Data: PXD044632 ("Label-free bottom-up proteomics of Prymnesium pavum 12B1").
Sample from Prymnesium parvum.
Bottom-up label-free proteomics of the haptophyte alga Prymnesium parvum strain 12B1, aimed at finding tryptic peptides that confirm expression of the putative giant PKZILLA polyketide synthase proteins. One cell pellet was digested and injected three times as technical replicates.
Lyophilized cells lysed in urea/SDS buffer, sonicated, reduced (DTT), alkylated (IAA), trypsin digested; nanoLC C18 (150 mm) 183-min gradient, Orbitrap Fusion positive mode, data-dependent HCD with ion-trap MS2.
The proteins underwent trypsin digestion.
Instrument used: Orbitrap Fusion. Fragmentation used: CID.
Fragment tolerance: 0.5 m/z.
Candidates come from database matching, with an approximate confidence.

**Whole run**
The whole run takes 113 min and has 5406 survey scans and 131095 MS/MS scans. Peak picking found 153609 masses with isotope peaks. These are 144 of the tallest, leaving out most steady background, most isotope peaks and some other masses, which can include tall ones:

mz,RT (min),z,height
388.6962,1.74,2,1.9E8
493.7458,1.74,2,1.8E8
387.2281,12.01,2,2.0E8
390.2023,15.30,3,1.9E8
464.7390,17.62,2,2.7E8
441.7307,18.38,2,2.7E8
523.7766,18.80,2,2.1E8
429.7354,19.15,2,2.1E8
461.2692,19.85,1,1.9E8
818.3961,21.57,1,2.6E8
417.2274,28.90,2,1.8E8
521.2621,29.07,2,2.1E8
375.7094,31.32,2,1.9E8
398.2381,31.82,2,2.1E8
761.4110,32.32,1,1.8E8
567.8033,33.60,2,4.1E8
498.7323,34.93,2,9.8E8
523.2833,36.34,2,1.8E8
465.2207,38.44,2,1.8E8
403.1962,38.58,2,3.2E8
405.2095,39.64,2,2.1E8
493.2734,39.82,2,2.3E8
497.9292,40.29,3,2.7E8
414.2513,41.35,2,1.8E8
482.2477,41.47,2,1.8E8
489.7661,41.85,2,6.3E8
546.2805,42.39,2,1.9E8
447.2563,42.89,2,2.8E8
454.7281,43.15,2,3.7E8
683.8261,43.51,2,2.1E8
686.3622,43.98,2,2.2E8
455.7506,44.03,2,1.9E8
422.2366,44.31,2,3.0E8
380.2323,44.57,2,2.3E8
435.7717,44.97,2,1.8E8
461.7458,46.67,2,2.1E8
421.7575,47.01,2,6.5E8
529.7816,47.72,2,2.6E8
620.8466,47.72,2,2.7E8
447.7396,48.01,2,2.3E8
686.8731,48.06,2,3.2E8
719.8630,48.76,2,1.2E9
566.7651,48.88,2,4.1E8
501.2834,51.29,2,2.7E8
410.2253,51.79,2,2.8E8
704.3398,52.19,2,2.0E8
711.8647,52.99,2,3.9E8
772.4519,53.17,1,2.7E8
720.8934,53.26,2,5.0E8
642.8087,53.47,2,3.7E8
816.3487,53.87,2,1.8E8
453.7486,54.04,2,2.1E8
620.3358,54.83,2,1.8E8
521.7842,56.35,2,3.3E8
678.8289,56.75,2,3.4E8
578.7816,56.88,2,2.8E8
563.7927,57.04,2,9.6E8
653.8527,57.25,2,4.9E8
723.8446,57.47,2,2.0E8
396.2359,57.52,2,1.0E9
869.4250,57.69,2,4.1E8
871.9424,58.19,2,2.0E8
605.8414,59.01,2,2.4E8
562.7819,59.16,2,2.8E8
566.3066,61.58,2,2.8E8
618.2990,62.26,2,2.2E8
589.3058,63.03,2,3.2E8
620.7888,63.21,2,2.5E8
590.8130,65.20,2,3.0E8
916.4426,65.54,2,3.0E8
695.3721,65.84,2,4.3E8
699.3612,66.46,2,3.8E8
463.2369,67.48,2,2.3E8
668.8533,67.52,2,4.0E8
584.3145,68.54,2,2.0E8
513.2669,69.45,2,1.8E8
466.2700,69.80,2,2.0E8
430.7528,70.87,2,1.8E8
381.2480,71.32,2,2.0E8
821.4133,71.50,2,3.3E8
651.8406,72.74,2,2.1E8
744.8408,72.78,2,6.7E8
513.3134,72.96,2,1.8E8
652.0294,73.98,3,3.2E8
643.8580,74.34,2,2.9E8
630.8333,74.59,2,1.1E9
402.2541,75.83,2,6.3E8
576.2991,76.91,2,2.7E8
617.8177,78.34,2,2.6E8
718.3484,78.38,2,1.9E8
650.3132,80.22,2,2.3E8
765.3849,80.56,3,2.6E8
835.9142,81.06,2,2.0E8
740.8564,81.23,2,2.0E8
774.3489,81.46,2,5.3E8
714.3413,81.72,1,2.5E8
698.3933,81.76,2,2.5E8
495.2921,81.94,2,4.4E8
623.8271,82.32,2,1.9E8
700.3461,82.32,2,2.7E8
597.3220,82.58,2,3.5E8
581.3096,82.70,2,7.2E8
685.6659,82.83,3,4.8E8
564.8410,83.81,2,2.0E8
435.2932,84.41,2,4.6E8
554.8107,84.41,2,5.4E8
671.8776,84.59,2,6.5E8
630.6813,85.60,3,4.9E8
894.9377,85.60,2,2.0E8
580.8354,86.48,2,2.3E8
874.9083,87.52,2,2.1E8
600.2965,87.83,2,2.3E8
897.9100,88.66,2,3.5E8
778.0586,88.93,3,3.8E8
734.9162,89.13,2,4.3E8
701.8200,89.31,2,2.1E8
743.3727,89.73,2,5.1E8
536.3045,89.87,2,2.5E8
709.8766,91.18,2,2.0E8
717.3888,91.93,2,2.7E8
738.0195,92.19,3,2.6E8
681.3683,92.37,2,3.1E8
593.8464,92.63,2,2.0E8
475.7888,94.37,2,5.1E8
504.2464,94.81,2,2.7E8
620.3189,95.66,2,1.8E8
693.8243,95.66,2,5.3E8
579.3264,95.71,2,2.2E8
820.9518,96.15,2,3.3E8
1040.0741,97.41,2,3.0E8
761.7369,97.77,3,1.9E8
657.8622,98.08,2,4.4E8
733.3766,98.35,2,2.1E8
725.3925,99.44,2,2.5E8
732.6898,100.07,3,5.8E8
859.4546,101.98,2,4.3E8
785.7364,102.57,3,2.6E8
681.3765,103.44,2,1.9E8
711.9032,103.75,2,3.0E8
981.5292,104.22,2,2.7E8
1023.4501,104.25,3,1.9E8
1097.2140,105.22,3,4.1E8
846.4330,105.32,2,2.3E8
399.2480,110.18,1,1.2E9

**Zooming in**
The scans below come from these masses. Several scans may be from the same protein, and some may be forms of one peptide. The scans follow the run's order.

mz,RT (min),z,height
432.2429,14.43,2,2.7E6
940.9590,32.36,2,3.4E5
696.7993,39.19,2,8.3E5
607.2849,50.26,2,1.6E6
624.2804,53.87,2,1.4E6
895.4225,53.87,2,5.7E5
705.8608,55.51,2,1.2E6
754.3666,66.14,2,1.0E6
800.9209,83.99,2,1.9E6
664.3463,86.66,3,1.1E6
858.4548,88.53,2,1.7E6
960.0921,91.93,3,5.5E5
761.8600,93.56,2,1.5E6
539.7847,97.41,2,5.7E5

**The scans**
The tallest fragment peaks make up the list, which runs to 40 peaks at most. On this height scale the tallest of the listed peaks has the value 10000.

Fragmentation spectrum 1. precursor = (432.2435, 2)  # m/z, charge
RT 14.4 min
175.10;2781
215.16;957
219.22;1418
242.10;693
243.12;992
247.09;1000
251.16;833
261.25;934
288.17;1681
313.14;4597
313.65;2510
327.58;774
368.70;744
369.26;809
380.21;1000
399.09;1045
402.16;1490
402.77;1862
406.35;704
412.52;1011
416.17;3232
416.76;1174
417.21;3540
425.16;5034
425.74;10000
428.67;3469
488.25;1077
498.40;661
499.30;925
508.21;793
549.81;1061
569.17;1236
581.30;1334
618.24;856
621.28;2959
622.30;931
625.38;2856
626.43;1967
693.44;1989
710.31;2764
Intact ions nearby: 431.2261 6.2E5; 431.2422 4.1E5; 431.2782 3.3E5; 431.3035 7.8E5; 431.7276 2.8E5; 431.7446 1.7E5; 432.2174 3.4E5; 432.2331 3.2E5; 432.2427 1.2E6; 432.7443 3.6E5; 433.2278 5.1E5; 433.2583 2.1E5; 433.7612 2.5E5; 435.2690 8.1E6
Possible sequences: no reliable match

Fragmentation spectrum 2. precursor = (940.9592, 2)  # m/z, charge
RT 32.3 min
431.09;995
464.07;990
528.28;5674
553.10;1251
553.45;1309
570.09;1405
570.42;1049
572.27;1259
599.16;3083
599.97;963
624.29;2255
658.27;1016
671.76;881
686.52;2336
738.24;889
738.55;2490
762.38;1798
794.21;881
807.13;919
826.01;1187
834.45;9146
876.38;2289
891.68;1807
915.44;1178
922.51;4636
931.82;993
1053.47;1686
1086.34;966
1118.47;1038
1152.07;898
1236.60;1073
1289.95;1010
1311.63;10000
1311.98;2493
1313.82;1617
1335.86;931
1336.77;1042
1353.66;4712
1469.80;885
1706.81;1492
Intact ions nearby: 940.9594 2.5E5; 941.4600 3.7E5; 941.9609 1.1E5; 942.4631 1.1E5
Possible sequences:
1. VNPTSAPQGNSAASAPGAQR [99%]
Protein: Intermembrane lipid transfer protein VPS13-like C-terminal domain-containing protein (AB1Y20_014694, A0AB34IBE9)
Peak labels:
431.09,y4+
528.28,y5+
570.42,b6+
599.16,y6+
599.97,y6+ M+1
686.52,y7+
834.45,b9-H2O+ or y18++
891.68,y19++
915.44,y10+
931.82,p-H2O++
1053.47,b11+
1311.63,y14+
1353.66,b15+
1469.80,y16+
1706.81,b19+

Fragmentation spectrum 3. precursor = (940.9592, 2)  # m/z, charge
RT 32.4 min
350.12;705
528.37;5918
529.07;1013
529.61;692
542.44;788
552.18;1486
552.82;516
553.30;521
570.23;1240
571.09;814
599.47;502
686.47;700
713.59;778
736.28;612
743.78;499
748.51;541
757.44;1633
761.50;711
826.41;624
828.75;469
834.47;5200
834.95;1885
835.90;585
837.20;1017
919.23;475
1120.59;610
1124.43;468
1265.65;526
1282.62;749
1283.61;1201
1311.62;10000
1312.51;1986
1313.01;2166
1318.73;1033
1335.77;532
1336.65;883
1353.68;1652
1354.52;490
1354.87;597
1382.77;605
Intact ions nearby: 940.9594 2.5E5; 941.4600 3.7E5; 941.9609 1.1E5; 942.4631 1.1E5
Same precursor as scan 2 and at about the same time. The peaks in common include that scan's b6+, b15+, y5+, y6+, y7+ and y14+.
Possible sequences:
1. VNPTSAPQGNSAASAPGAQR [90%]
Protein: Intermembrane lipid transfer protein VPS13-like C-terminal domain-containing protein (AB1Y20_014694, A0AB34IBE9)
Peak labels:
528.37,y5+
542.44,a6+
552.18,b6-H2O+
570.23,b6+
599.47,y6+
686.47,y7+
757.44,y8+
834.47,b9-H2O+ or y18++
1124.43,b12+
1265.65,b14-NH3+
1282.62,b14+
1311.62,y14+
1312.51,y14+ M+1
1335.77,b15-H2O+
1336.65,b15-NH3+
1353.68,b15+
1354.52,b15+ M+1
1382.77,y15+

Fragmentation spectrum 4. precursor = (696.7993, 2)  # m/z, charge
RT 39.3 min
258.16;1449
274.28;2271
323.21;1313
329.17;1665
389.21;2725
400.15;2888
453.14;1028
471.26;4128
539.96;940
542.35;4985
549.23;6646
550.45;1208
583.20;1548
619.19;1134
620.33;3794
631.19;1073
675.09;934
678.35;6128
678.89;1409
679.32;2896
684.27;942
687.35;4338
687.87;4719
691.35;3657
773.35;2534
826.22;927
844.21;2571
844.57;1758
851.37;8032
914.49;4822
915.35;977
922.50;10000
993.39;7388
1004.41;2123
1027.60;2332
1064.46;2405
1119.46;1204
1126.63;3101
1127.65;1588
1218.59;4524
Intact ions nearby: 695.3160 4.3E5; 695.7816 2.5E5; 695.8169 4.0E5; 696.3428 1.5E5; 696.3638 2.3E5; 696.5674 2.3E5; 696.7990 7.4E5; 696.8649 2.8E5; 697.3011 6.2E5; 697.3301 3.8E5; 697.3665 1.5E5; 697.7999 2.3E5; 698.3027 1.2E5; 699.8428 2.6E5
Possible sequences:
1. AADAAAAC(cam)AAC(cam)DVR [99%]
Protein: Disintegrin domain-containing protein (AB1Y20_014363, A0AB34IGL3)
Peak labels:
258.16,b3+
274.28,y2+
329.17,b4+
389.21,y3+
400.15,b5+
453.14,b6-H2O+
471.26,b6+
542.35,b7+
549.23,y4+
620.33,y5+
684.27,b8-H2O+
687.87,p-H2O++
691.35,y6+
773.35,b9+
851.37,y7+
922.50,y8+
993.39,y9+
1004.41,b11+
1064.46,y10+
1119.46,b12+
1218.59,b13+

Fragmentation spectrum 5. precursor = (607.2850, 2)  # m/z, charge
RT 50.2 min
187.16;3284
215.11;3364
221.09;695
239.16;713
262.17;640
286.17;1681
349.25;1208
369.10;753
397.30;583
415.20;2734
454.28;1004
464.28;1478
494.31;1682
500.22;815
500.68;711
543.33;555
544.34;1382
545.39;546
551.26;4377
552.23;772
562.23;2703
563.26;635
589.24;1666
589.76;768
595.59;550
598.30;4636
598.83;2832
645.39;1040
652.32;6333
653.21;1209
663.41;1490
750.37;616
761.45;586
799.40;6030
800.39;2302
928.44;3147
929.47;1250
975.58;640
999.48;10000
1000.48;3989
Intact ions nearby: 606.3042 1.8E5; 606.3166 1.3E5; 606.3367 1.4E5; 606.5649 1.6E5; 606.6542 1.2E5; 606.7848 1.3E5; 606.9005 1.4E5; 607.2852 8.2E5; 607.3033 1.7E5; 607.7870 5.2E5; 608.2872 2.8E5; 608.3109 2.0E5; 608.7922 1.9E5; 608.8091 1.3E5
Possible sequences:
1. TLAEFTSDSSR [99%]
Protein: RNA helicase (AB1Y20_004494, A0AB34IZE0)
Peak labels:
187.16,a2+
215.11,b2+
262.17,y2+
286.17,b3+
349.25,y3+
397.30,b4-H2O+
415.20,b4+
464.28,y4+
500.22,y9++
544.34,b5-H2O+
545.39,b5-H2O+ M+1
551.26,y5+
552.23,y5+ M+1
562.23,b5+
563.26,b5+ M+1
598.30,p-H2O++
645.39,b6-H2O+
652.32,y6+
653.21,y6+ M+1
663.41,b6+
750.37,b7+
799.40,y7+
800.39,y7+ M+1
928.44,y8+
929.47,y8+ M+1
999.48,y9+
1000.48,y9+ M+1

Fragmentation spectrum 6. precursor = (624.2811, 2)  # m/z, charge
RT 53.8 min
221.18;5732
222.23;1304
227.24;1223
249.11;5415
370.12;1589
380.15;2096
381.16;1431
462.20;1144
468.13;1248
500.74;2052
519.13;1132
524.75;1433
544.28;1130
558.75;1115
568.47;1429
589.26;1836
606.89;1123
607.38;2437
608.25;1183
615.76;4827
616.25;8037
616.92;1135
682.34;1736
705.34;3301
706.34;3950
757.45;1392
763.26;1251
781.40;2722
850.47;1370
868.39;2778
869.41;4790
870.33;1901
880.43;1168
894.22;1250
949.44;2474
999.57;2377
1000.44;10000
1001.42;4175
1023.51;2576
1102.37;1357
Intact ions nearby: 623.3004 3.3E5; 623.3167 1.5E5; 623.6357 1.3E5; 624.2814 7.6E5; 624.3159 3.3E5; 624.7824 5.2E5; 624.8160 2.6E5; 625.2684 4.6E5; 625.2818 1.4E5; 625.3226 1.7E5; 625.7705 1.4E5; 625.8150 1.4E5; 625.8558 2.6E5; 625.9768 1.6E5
Possible sequences:
1. TFMYGEAEATK [99%]
Protein: NAD(P)-binding domain-containing protein (AB1Y20_016548, A0AB34IA52)
Peak labels:
221.18,a2+
249.11,b2+
380.15,b3+
519.13,y5+
615.76,p-H2O++
616.25,p-NH3++
705.34,y7+
868.39,y8+
999.57,y9+
1000.44,b9+
1001.42,b9+ M+1

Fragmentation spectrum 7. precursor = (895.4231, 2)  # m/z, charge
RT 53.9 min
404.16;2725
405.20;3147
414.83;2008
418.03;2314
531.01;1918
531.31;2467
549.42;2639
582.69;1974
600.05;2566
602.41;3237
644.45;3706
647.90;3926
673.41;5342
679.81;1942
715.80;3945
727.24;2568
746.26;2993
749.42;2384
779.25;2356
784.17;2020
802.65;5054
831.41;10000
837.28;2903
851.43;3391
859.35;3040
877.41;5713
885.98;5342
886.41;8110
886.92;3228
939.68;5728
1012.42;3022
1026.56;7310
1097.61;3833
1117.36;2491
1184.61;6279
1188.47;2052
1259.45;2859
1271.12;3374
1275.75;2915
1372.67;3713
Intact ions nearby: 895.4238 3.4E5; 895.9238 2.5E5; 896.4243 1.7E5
Possible sequences:
1. TNFDQSASHEAALATAR [99%]
Protein: Uncharacterized protein (AB1Y20_020137, A0AB34JU92)
Peak labels:
531.31,y5+
549.42,y11++
602.41,y6+
673.41,y7+
746.26,b7-H2O+
802.65,y8+
851.43,b8+
886.41,p-H2O++
939.68,y9+
1026.56,y10+
1097.61,y11+
1117.36,b10+
1184.61,y12+
1188.47,b11+
1259.45,b12+
1372.67,b13+

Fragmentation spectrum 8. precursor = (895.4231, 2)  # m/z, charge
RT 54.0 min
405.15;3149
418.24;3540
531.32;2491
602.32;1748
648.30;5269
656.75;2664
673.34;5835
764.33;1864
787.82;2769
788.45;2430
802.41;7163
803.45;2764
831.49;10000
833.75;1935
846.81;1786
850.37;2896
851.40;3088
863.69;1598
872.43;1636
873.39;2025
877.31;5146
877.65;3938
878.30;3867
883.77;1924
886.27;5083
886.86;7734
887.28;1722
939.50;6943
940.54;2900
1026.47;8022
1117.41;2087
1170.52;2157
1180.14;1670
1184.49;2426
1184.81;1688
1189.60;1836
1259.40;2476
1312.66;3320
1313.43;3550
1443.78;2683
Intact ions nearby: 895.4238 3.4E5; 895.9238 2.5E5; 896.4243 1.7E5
The same precursor as scan 7 and at about the same time. The peaks in common include that scan's b12+, y5+, y6+, y7+, y8+, y9+, y10+ and y12+.
Possible sequences:
1. TNFDQSASHEAALATAR [99%]
Protein: Uncharacterized protein (AB1Y20_020137, A0AB34JU92)
Peak labels:
418.24,y4+
531.32,y5+
602.32,y6+
656.75,y13++
673.34,y7+
764.33,b7+
787.82,y15++
802.41,y8+
803.45,y8+ M+1
851.40,b8+
886.86,p-H2O++
939.50,y9+
940.54,y9+ M+1
1026.47,y10+
1117.41,b10+
1170.52,b11-H2O+
1184.49,y12+
1259.40,b12+
1312.66,y13+
1443.78,b14+

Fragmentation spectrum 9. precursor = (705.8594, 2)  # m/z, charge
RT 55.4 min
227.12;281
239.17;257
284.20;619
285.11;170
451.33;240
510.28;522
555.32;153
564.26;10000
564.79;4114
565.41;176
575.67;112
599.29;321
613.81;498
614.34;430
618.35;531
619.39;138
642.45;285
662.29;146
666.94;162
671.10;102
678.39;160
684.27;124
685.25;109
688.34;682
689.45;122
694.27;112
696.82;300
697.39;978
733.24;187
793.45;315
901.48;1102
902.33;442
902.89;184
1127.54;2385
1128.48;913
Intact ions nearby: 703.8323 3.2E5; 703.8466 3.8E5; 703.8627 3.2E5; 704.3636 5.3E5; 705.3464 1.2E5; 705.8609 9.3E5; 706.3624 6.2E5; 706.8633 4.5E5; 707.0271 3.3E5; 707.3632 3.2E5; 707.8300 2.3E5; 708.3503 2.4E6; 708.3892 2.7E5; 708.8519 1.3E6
Possible sequences:
1. ALVPEPADPSATSR [90%]
Protein: Uncharacterized protein (AB1Y20_020137, A0AB34JU92)
Peak labels:
284.20,b3+
451.33,y9++
510.28,b5+
564.26,y11++
613.81,y12++
618.35,y6+
619.39,y6+ M+1
678.39,b7+
696.82,p-H2O++
793.45,b8+
901.48,y9+
902.33,y9+ M+1
1127.54,y11+
1128.48,y11+ M+1

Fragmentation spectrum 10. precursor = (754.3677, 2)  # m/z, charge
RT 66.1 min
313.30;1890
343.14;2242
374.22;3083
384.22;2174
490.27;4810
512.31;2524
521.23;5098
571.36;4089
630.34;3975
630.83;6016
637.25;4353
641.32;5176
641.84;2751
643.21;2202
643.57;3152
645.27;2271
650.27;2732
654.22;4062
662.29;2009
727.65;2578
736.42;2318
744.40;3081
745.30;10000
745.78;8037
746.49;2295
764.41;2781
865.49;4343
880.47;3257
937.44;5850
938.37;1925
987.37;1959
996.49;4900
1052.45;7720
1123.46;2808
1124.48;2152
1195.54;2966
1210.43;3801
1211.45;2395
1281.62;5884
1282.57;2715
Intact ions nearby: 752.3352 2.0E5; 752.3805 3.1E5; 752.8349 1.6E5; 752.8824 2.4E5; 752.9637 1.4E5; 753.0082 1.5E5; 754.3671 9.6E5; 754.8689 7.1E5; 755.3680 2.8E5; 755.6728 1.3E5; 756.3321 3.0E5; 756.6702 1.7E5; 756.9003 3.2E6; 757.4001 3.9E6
Possible sequences:
1. IIASADGQDFSVER [99%]
Protein: Intermembrane lipid transfer protein VPS13-like C-terminal domain-containing protein (AB1Y20_014694, A0AB34IBE9)
Peak labels:
490.27,y4+
571.36,b6+
637.25,y5+
641.32,y12++
745.30,p-H2O++
880.47,y7+
937.44,y8+
938.37,y8+ M+1
1052.45,y9+
1123.46,y10+
1124.48,y10+ M+1
1210.43,y11+
1211.45,y11+ M+1
1281.62,y12+
1282.57,y12+ M+1

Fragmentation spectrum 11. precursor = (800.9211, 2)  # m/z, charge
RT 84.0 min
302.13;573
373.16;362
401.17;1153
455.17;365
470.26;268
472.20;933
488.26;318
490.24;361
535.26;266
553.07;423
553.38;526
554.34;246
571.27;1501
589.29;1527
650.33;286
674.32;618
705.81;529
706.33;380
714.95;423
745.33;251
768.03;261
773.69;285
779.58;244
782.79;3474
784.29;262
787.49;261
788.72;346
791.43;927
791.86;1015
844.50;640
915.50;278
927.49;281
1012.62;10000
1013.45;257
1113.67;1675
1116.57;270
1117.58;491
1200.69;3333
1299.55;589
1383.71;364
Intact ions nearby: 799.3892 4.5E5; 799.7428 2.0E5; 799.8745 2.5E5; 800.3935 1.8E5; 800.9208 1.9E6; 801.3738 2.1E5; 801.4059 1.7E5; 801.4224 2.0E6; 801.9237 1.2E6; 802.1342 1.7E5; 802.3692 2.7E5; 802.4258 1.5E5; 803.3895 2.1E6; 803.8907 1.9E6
Possible sequences:
1. TAEVSTPAGIDDIIAK [99%]
Protein: Serine/threonine-protein phosphatase (AB1Y20_008821, A0AB34IUE2)
Peak labels:
302.13,b3+
373.16,a4+
401.17,b4+
470.26,b5-H2O+
488.26,b5+
571.27,b6-H2O+
589.29,b6+
650.33,y13++
674.32,y6+
714.95,y14++
787.49,y7+
791.86,p-H2O++
844.50,y8+
915.50,y9+
927.49,b10+
1012.62,y10+
1013.45,y10+ M+1
1113.67,y11+
1200.69,y12+
1383.71,b14+

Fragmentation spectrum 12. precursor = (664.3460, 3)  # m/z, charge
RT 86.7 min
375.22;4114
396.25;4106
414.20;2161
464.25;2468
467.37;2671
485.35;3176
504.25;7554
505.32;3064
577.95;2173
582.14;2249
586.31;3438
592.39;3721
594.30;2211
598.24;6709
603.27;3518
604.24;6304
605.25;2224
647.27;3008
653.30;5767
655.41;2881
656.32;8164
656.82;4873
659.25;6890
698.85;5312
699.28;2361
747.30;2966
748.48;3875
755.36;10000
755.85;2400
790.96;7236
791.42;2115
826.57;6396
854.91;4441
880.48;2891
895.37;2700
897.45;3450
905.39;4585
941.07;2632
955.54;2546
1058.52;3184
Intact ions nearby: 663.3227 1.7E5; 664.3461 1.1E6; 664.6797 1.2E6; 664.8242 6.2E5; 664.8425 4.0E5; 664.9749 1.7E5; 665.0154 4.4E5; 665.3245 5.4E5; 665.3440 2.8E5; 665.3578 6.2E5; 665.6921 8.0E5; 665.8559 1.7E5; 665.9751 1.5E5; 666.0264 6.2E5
Possible sequences: unidentified

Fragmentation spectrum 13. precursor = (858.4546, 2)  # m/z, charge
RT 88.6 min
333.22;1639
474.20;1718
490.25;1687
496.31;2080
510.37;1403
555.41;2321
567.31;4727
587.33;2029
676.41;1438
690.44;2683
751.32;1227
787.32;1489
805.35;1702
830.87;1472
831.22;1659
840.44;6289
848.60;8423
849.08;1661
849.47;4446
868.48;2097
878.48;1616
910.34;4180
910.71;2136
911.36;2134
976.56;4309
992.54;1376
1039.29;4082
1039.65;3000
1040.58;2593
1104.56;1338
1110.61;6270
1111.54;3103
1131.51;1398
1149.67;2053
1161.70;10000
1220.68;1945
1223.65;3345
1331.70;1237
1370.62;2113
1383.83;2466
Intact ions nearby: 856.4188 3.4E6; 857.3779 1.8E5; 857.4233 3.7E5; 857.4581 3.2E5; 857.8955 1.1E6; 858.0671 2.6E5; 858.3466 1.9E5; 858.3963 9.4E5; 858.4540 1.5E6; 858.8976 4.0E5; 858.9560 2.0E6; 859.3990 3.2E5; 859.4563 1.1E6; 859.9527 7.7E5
Possible sequences:
1. LAEAGIGQQPAIAYWK [99%]
Protein: NAD(P)-binding domain-containing protein (AB1Y20_016548, A0AB34IA52)
Peak labels:
333.22,y2+
496.31,y3+
555.41,b6+
567.31,y4+
751.32,y6+
848.60,y7+
868.48,b9+
976.56,y8+
1104.56,y9+
1149.67,b12+
1161.70,y10+
1220.68,b13+
1331.70,y12+
1383.83,b14+

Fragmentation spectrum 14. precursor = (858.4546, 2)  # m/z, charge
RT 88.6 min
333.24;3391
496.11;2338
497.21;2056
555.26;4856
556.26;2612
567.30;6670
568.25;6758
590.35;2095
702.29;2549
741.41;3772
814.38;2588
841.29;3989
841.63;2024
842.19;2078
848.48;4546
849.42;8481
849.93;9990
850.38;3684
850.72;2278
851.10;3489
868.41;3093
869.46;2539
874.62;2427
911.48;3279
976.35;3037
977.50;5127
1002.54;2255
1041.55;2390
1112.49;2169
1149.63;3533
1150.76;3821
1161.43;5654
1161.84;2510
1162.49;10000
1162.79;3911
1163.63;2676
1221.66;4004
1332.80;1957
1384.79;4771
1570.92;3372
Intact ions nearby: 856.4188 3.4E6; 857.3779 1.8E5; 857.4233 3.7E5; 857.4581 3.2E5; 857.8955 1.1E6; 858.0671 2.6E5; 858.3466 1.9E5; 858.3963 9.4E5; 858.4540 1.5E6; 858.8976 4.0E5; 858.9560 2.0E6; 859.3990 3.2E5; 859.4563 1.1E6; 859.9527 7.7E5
The same precursor as scan 13 and at about the same time. Recurring here: that scan's b9+, b12+, y2+, y3+, y4+, y7+, y8+ and y10+.
Possible sequences:
1. LAEAGIGQQPAIAYWK [90%]
Protein: NAD(P)-binding domain-containing protein (AB1Y20_016548, A0AB34IA52)
Peak labels:
333.24,y2+
496.11,y3+
555.26,b6+
567.30,y4+
702.29,y13++
848.48,y7+
849.42,p-H2O++
868.41,b9+
976.35,y8+
1149.63,b12+
1161.43,y10+

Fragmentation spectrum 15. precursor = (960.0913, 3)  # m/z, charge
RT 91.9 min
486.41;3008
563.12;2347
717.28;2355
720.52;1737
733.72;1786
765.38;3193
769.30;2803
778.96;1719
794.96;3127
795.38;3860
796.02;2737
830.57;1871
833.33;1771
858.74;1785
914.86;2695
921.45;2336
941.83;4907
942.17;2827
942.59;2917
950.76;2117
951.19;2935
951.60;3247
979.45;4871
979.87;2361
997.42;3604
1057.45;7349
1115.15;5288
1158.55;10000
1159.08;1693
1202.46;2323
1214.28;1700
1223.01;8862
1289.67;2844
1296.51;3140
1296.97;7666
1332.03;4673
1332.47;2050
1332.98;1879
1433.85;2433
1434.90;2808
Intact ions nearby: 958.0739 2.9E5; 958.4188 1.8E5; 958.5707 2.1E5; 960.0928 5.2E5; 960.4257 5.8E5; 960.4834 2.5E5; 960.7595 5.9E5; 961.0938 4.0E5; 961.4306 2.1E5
Possible sequences:
1. TNAFESDGVEYQANFHAPMSTFSTAR [90%]
Protein: NAD(P)-binding domain-containing protein (AB1Y20_016548, A0AB34IA52)
Peak labels:
563.12,b5+
733.72,y13++
765.38,b7+
769.30,y7+
833.33,y15++
914.86,y16++
921.45,b9+
941.83,b17++
979.45,y17++
997.42,y9+
1057.45,y19++
1115.15,y20++
1158.55,y21++
1223.01,y22++ or b22++
1296.97,y23++
1332.03,y24++

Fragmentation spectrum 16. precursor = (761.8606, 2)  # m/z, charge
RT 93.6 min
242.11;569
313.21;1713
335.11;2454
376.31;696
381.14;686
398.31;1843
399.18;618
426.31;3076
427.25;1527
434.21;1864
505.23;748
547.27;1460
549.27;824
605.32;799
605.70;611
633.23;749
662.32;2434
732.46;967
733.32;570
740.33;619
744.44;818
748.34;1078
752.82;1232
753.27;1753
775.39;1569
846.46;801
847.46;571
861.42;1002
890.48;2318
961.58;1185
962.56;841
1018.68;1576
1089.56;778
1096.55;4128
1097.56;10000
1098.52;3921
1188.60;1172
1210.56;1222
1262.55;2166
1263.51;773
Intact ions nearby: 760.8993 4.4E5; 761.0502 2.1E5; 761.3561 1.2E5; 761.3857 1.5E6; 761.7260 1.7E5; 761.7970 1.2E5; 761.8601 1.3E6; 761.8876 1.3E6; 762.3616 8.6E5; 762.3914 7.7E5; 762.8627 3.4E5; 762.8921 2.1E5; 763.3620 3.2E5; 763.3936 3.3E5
Possible sequences:
1. FLDEQDLDLVC(cam)R [99%]
Protein: Serine/threonine-protein phosphatase (AB1Y20_008821, A0AB34IUE2)
Peak labels:
335.11,y2+
376.31,b3+
434.21,y3+
505.23,b4+
547.27,y4+
605.32,a5+
633.23,b5+
662.32,y5+
748.34,b6+
752.82,p-H2O++
775.39,y6+
861.42,b7+
890.48,y7+
1018.68,y8+
1089.56,b9+
1188.60,b10+
1262.55,y10+
1263.51,y10+ M+1

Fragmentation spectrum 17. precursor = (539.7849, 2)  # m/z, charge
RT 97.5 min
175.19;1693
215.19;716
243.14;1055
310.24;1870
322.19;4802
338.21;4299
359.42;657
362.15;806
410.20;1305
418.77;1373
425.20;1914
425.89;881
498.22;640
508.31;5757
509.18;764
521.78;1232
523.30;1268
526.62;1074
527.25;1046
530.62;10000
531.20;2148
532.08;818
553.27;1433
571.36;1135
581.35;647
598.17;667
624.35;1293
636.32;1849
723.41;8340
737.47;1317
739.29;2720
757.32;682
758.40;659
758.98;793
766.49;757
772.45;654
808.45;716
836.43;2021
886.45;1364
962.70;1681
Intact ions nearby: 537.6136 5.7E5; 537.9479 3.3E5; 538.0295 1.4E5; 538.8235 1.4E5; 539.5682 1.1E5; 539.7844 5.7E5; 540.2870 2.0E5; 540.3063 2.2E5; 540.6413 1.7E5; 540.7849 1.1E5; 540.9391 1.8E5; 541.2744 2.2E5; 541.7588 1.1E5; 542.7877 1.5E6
Possible sequences:
1. ELISQWFR [99%]
Protein: Calpain catalytic domain-containing protein (AB1Y20_000855, A0AB34K974)
Peak labels:
175.19,y1+
215.19,a2+
243.14,b2+
322.19,y2+
338.21,b3-H2O+
362.15,y5++
418.77,y6++
425.20,b4-H2O+
508.31,y3+
509.18,y3+ M+1
530.62,p-H2O++
553.27,b5-H2O+
571.36,b5+
636.32,y4+
723.41,y5+
757.32,b6+
836.43,y6+
886.45,b7-H2O+

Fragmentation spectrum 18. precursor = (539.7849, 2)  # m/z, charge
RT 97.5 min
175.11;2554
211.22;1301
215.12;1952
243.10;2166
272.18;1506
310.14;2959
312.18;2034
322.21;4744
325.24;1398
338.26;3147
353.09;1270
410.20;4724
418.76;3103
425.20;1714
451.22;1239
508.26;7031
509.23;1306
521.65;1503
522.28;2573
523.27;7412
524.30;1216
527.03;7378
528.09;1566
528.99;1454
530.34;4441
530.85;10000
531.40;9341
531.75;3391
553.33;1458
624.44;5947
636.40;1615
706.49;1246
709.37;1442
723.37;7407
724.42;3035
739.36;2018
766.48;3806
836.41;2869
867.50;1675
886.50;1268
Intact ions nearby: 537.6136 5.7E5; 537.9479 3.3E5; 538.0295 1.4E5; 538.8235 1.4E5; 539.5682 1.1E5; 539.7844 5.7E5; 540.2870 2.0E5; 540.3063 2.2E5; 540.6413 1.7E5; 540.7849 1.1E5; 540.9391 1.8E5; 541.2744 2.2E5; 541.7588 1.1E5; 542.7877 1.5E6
Same precursor as scan 17 and at about the same time. The peaks in common include that scan's b2+, y1+, y2+, y3+, y4+, y5+, y6+ and y6++.
Possible sequences:
1. ELISQWFR [99%]
Protein: Calpain catalytic domain-containing protein (AB1Y20_000855, A0AB34K974)
Peak labels:
175.11,y1+
215.12,a2+
243.10,b2+
322.21,y2+
338.26,b3-H2O+
418.76,y6++
425.20,b4-H2O+
508.26,y3+
509.23,y3+ M+1
530.85,p-H2O++
553.33,b5-H2O+
636.40,y4+
723.37,y5+
724.42,y5+ M+1
739.36,b6-H2O+
836.41,y6+
886.50,b7-H2O+

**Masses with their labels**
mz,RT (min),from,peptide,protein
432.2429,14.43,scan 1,unlabelled,-
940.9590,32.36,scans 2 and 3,VNPTSAPQGNSAASAPGAQR,Intermembrane lipid transfer protein VPS13-like C-terminal domain-containing protein (A0AB34IBE9)
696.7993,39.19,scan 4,AADAAAAC(cam)AAC(cam)DVR,Disintegrin domain-containing protein (A0AB34IGL3)
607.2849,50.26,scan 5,TLAEFTSDSSR,RNA helicase (A0AB34IZE0)
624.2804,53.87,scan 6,TFMYGEAEATK,NAD(P)-binding domain-containing protein (A0AB34IA52)
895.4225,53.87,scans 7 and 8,TNFDQSASHEAALATAR,Uncharacterized protein (A0AB34JU92)
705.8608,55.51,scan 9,ALVPEPADPSATSR,Uncharacterized protein (A0AB34JU92)
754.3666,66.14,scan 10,IIASADGQDFSVER,Intermembrane lipid transfer protein VPS13-like C-terminal domain-containing protein (A0AB34IBE9)
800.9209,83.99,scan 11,TAEVSTPAGIDDIIAK,Serine/threonine-protein phosphatase (A0AB34IUE2)
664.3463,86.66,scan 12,unlabelled,-
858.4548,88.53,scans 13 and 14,LAEAGIGQQPAIAYWK,NAD(P)-binding domain-containing protein (A0AB34IA52)
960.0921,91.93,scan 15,TNAFESDGVEYQANFHAPMSTFSTAR,NAD(P)-binding domain-containing protein (A0AB34IA52)
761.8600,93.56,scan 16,FLDEQDLDLVC(cam)R,Serine/threonine-protein phosphatase (A0AB34IUE2)
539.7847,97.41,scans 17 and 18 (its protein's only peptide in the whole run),ELISQWFR,Calpain catalytic domain-containing protein (A0AB34K974) (rests on one peptide)

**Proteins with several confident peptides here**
- Scans 2, 3 and 10: 2 peptides of Intermembrane lipid transfer protein VPS13-like C-terminal domain-containing protein (AB1Y20_014694, A0AB34IBE9). These scans cover residues 29-42 and 533-552 of its 855 residues.
- Scans 6, 13, 14 and 15: 3 peptides of NAD(P)-binding domain-containing protein (AB1Y20_016548, A0AB34IA52). These scans cover residues 195-205, 233-248 and 340-365 of its 587 residues.
- Scans 7, 8 and 9: 2 peptides of Uncharacterized protein (AB1Y20_020137, A0AB34JU92). These scans cover residues 294-324 of its 457 residues.
- Scans 11 and 16: 2 peptides of Serine/threonine-protein phosphatase (AB1Y20_008821, A0AB34IUE2). These scans cover residues 53-68 and 288-299 of its 368 residues.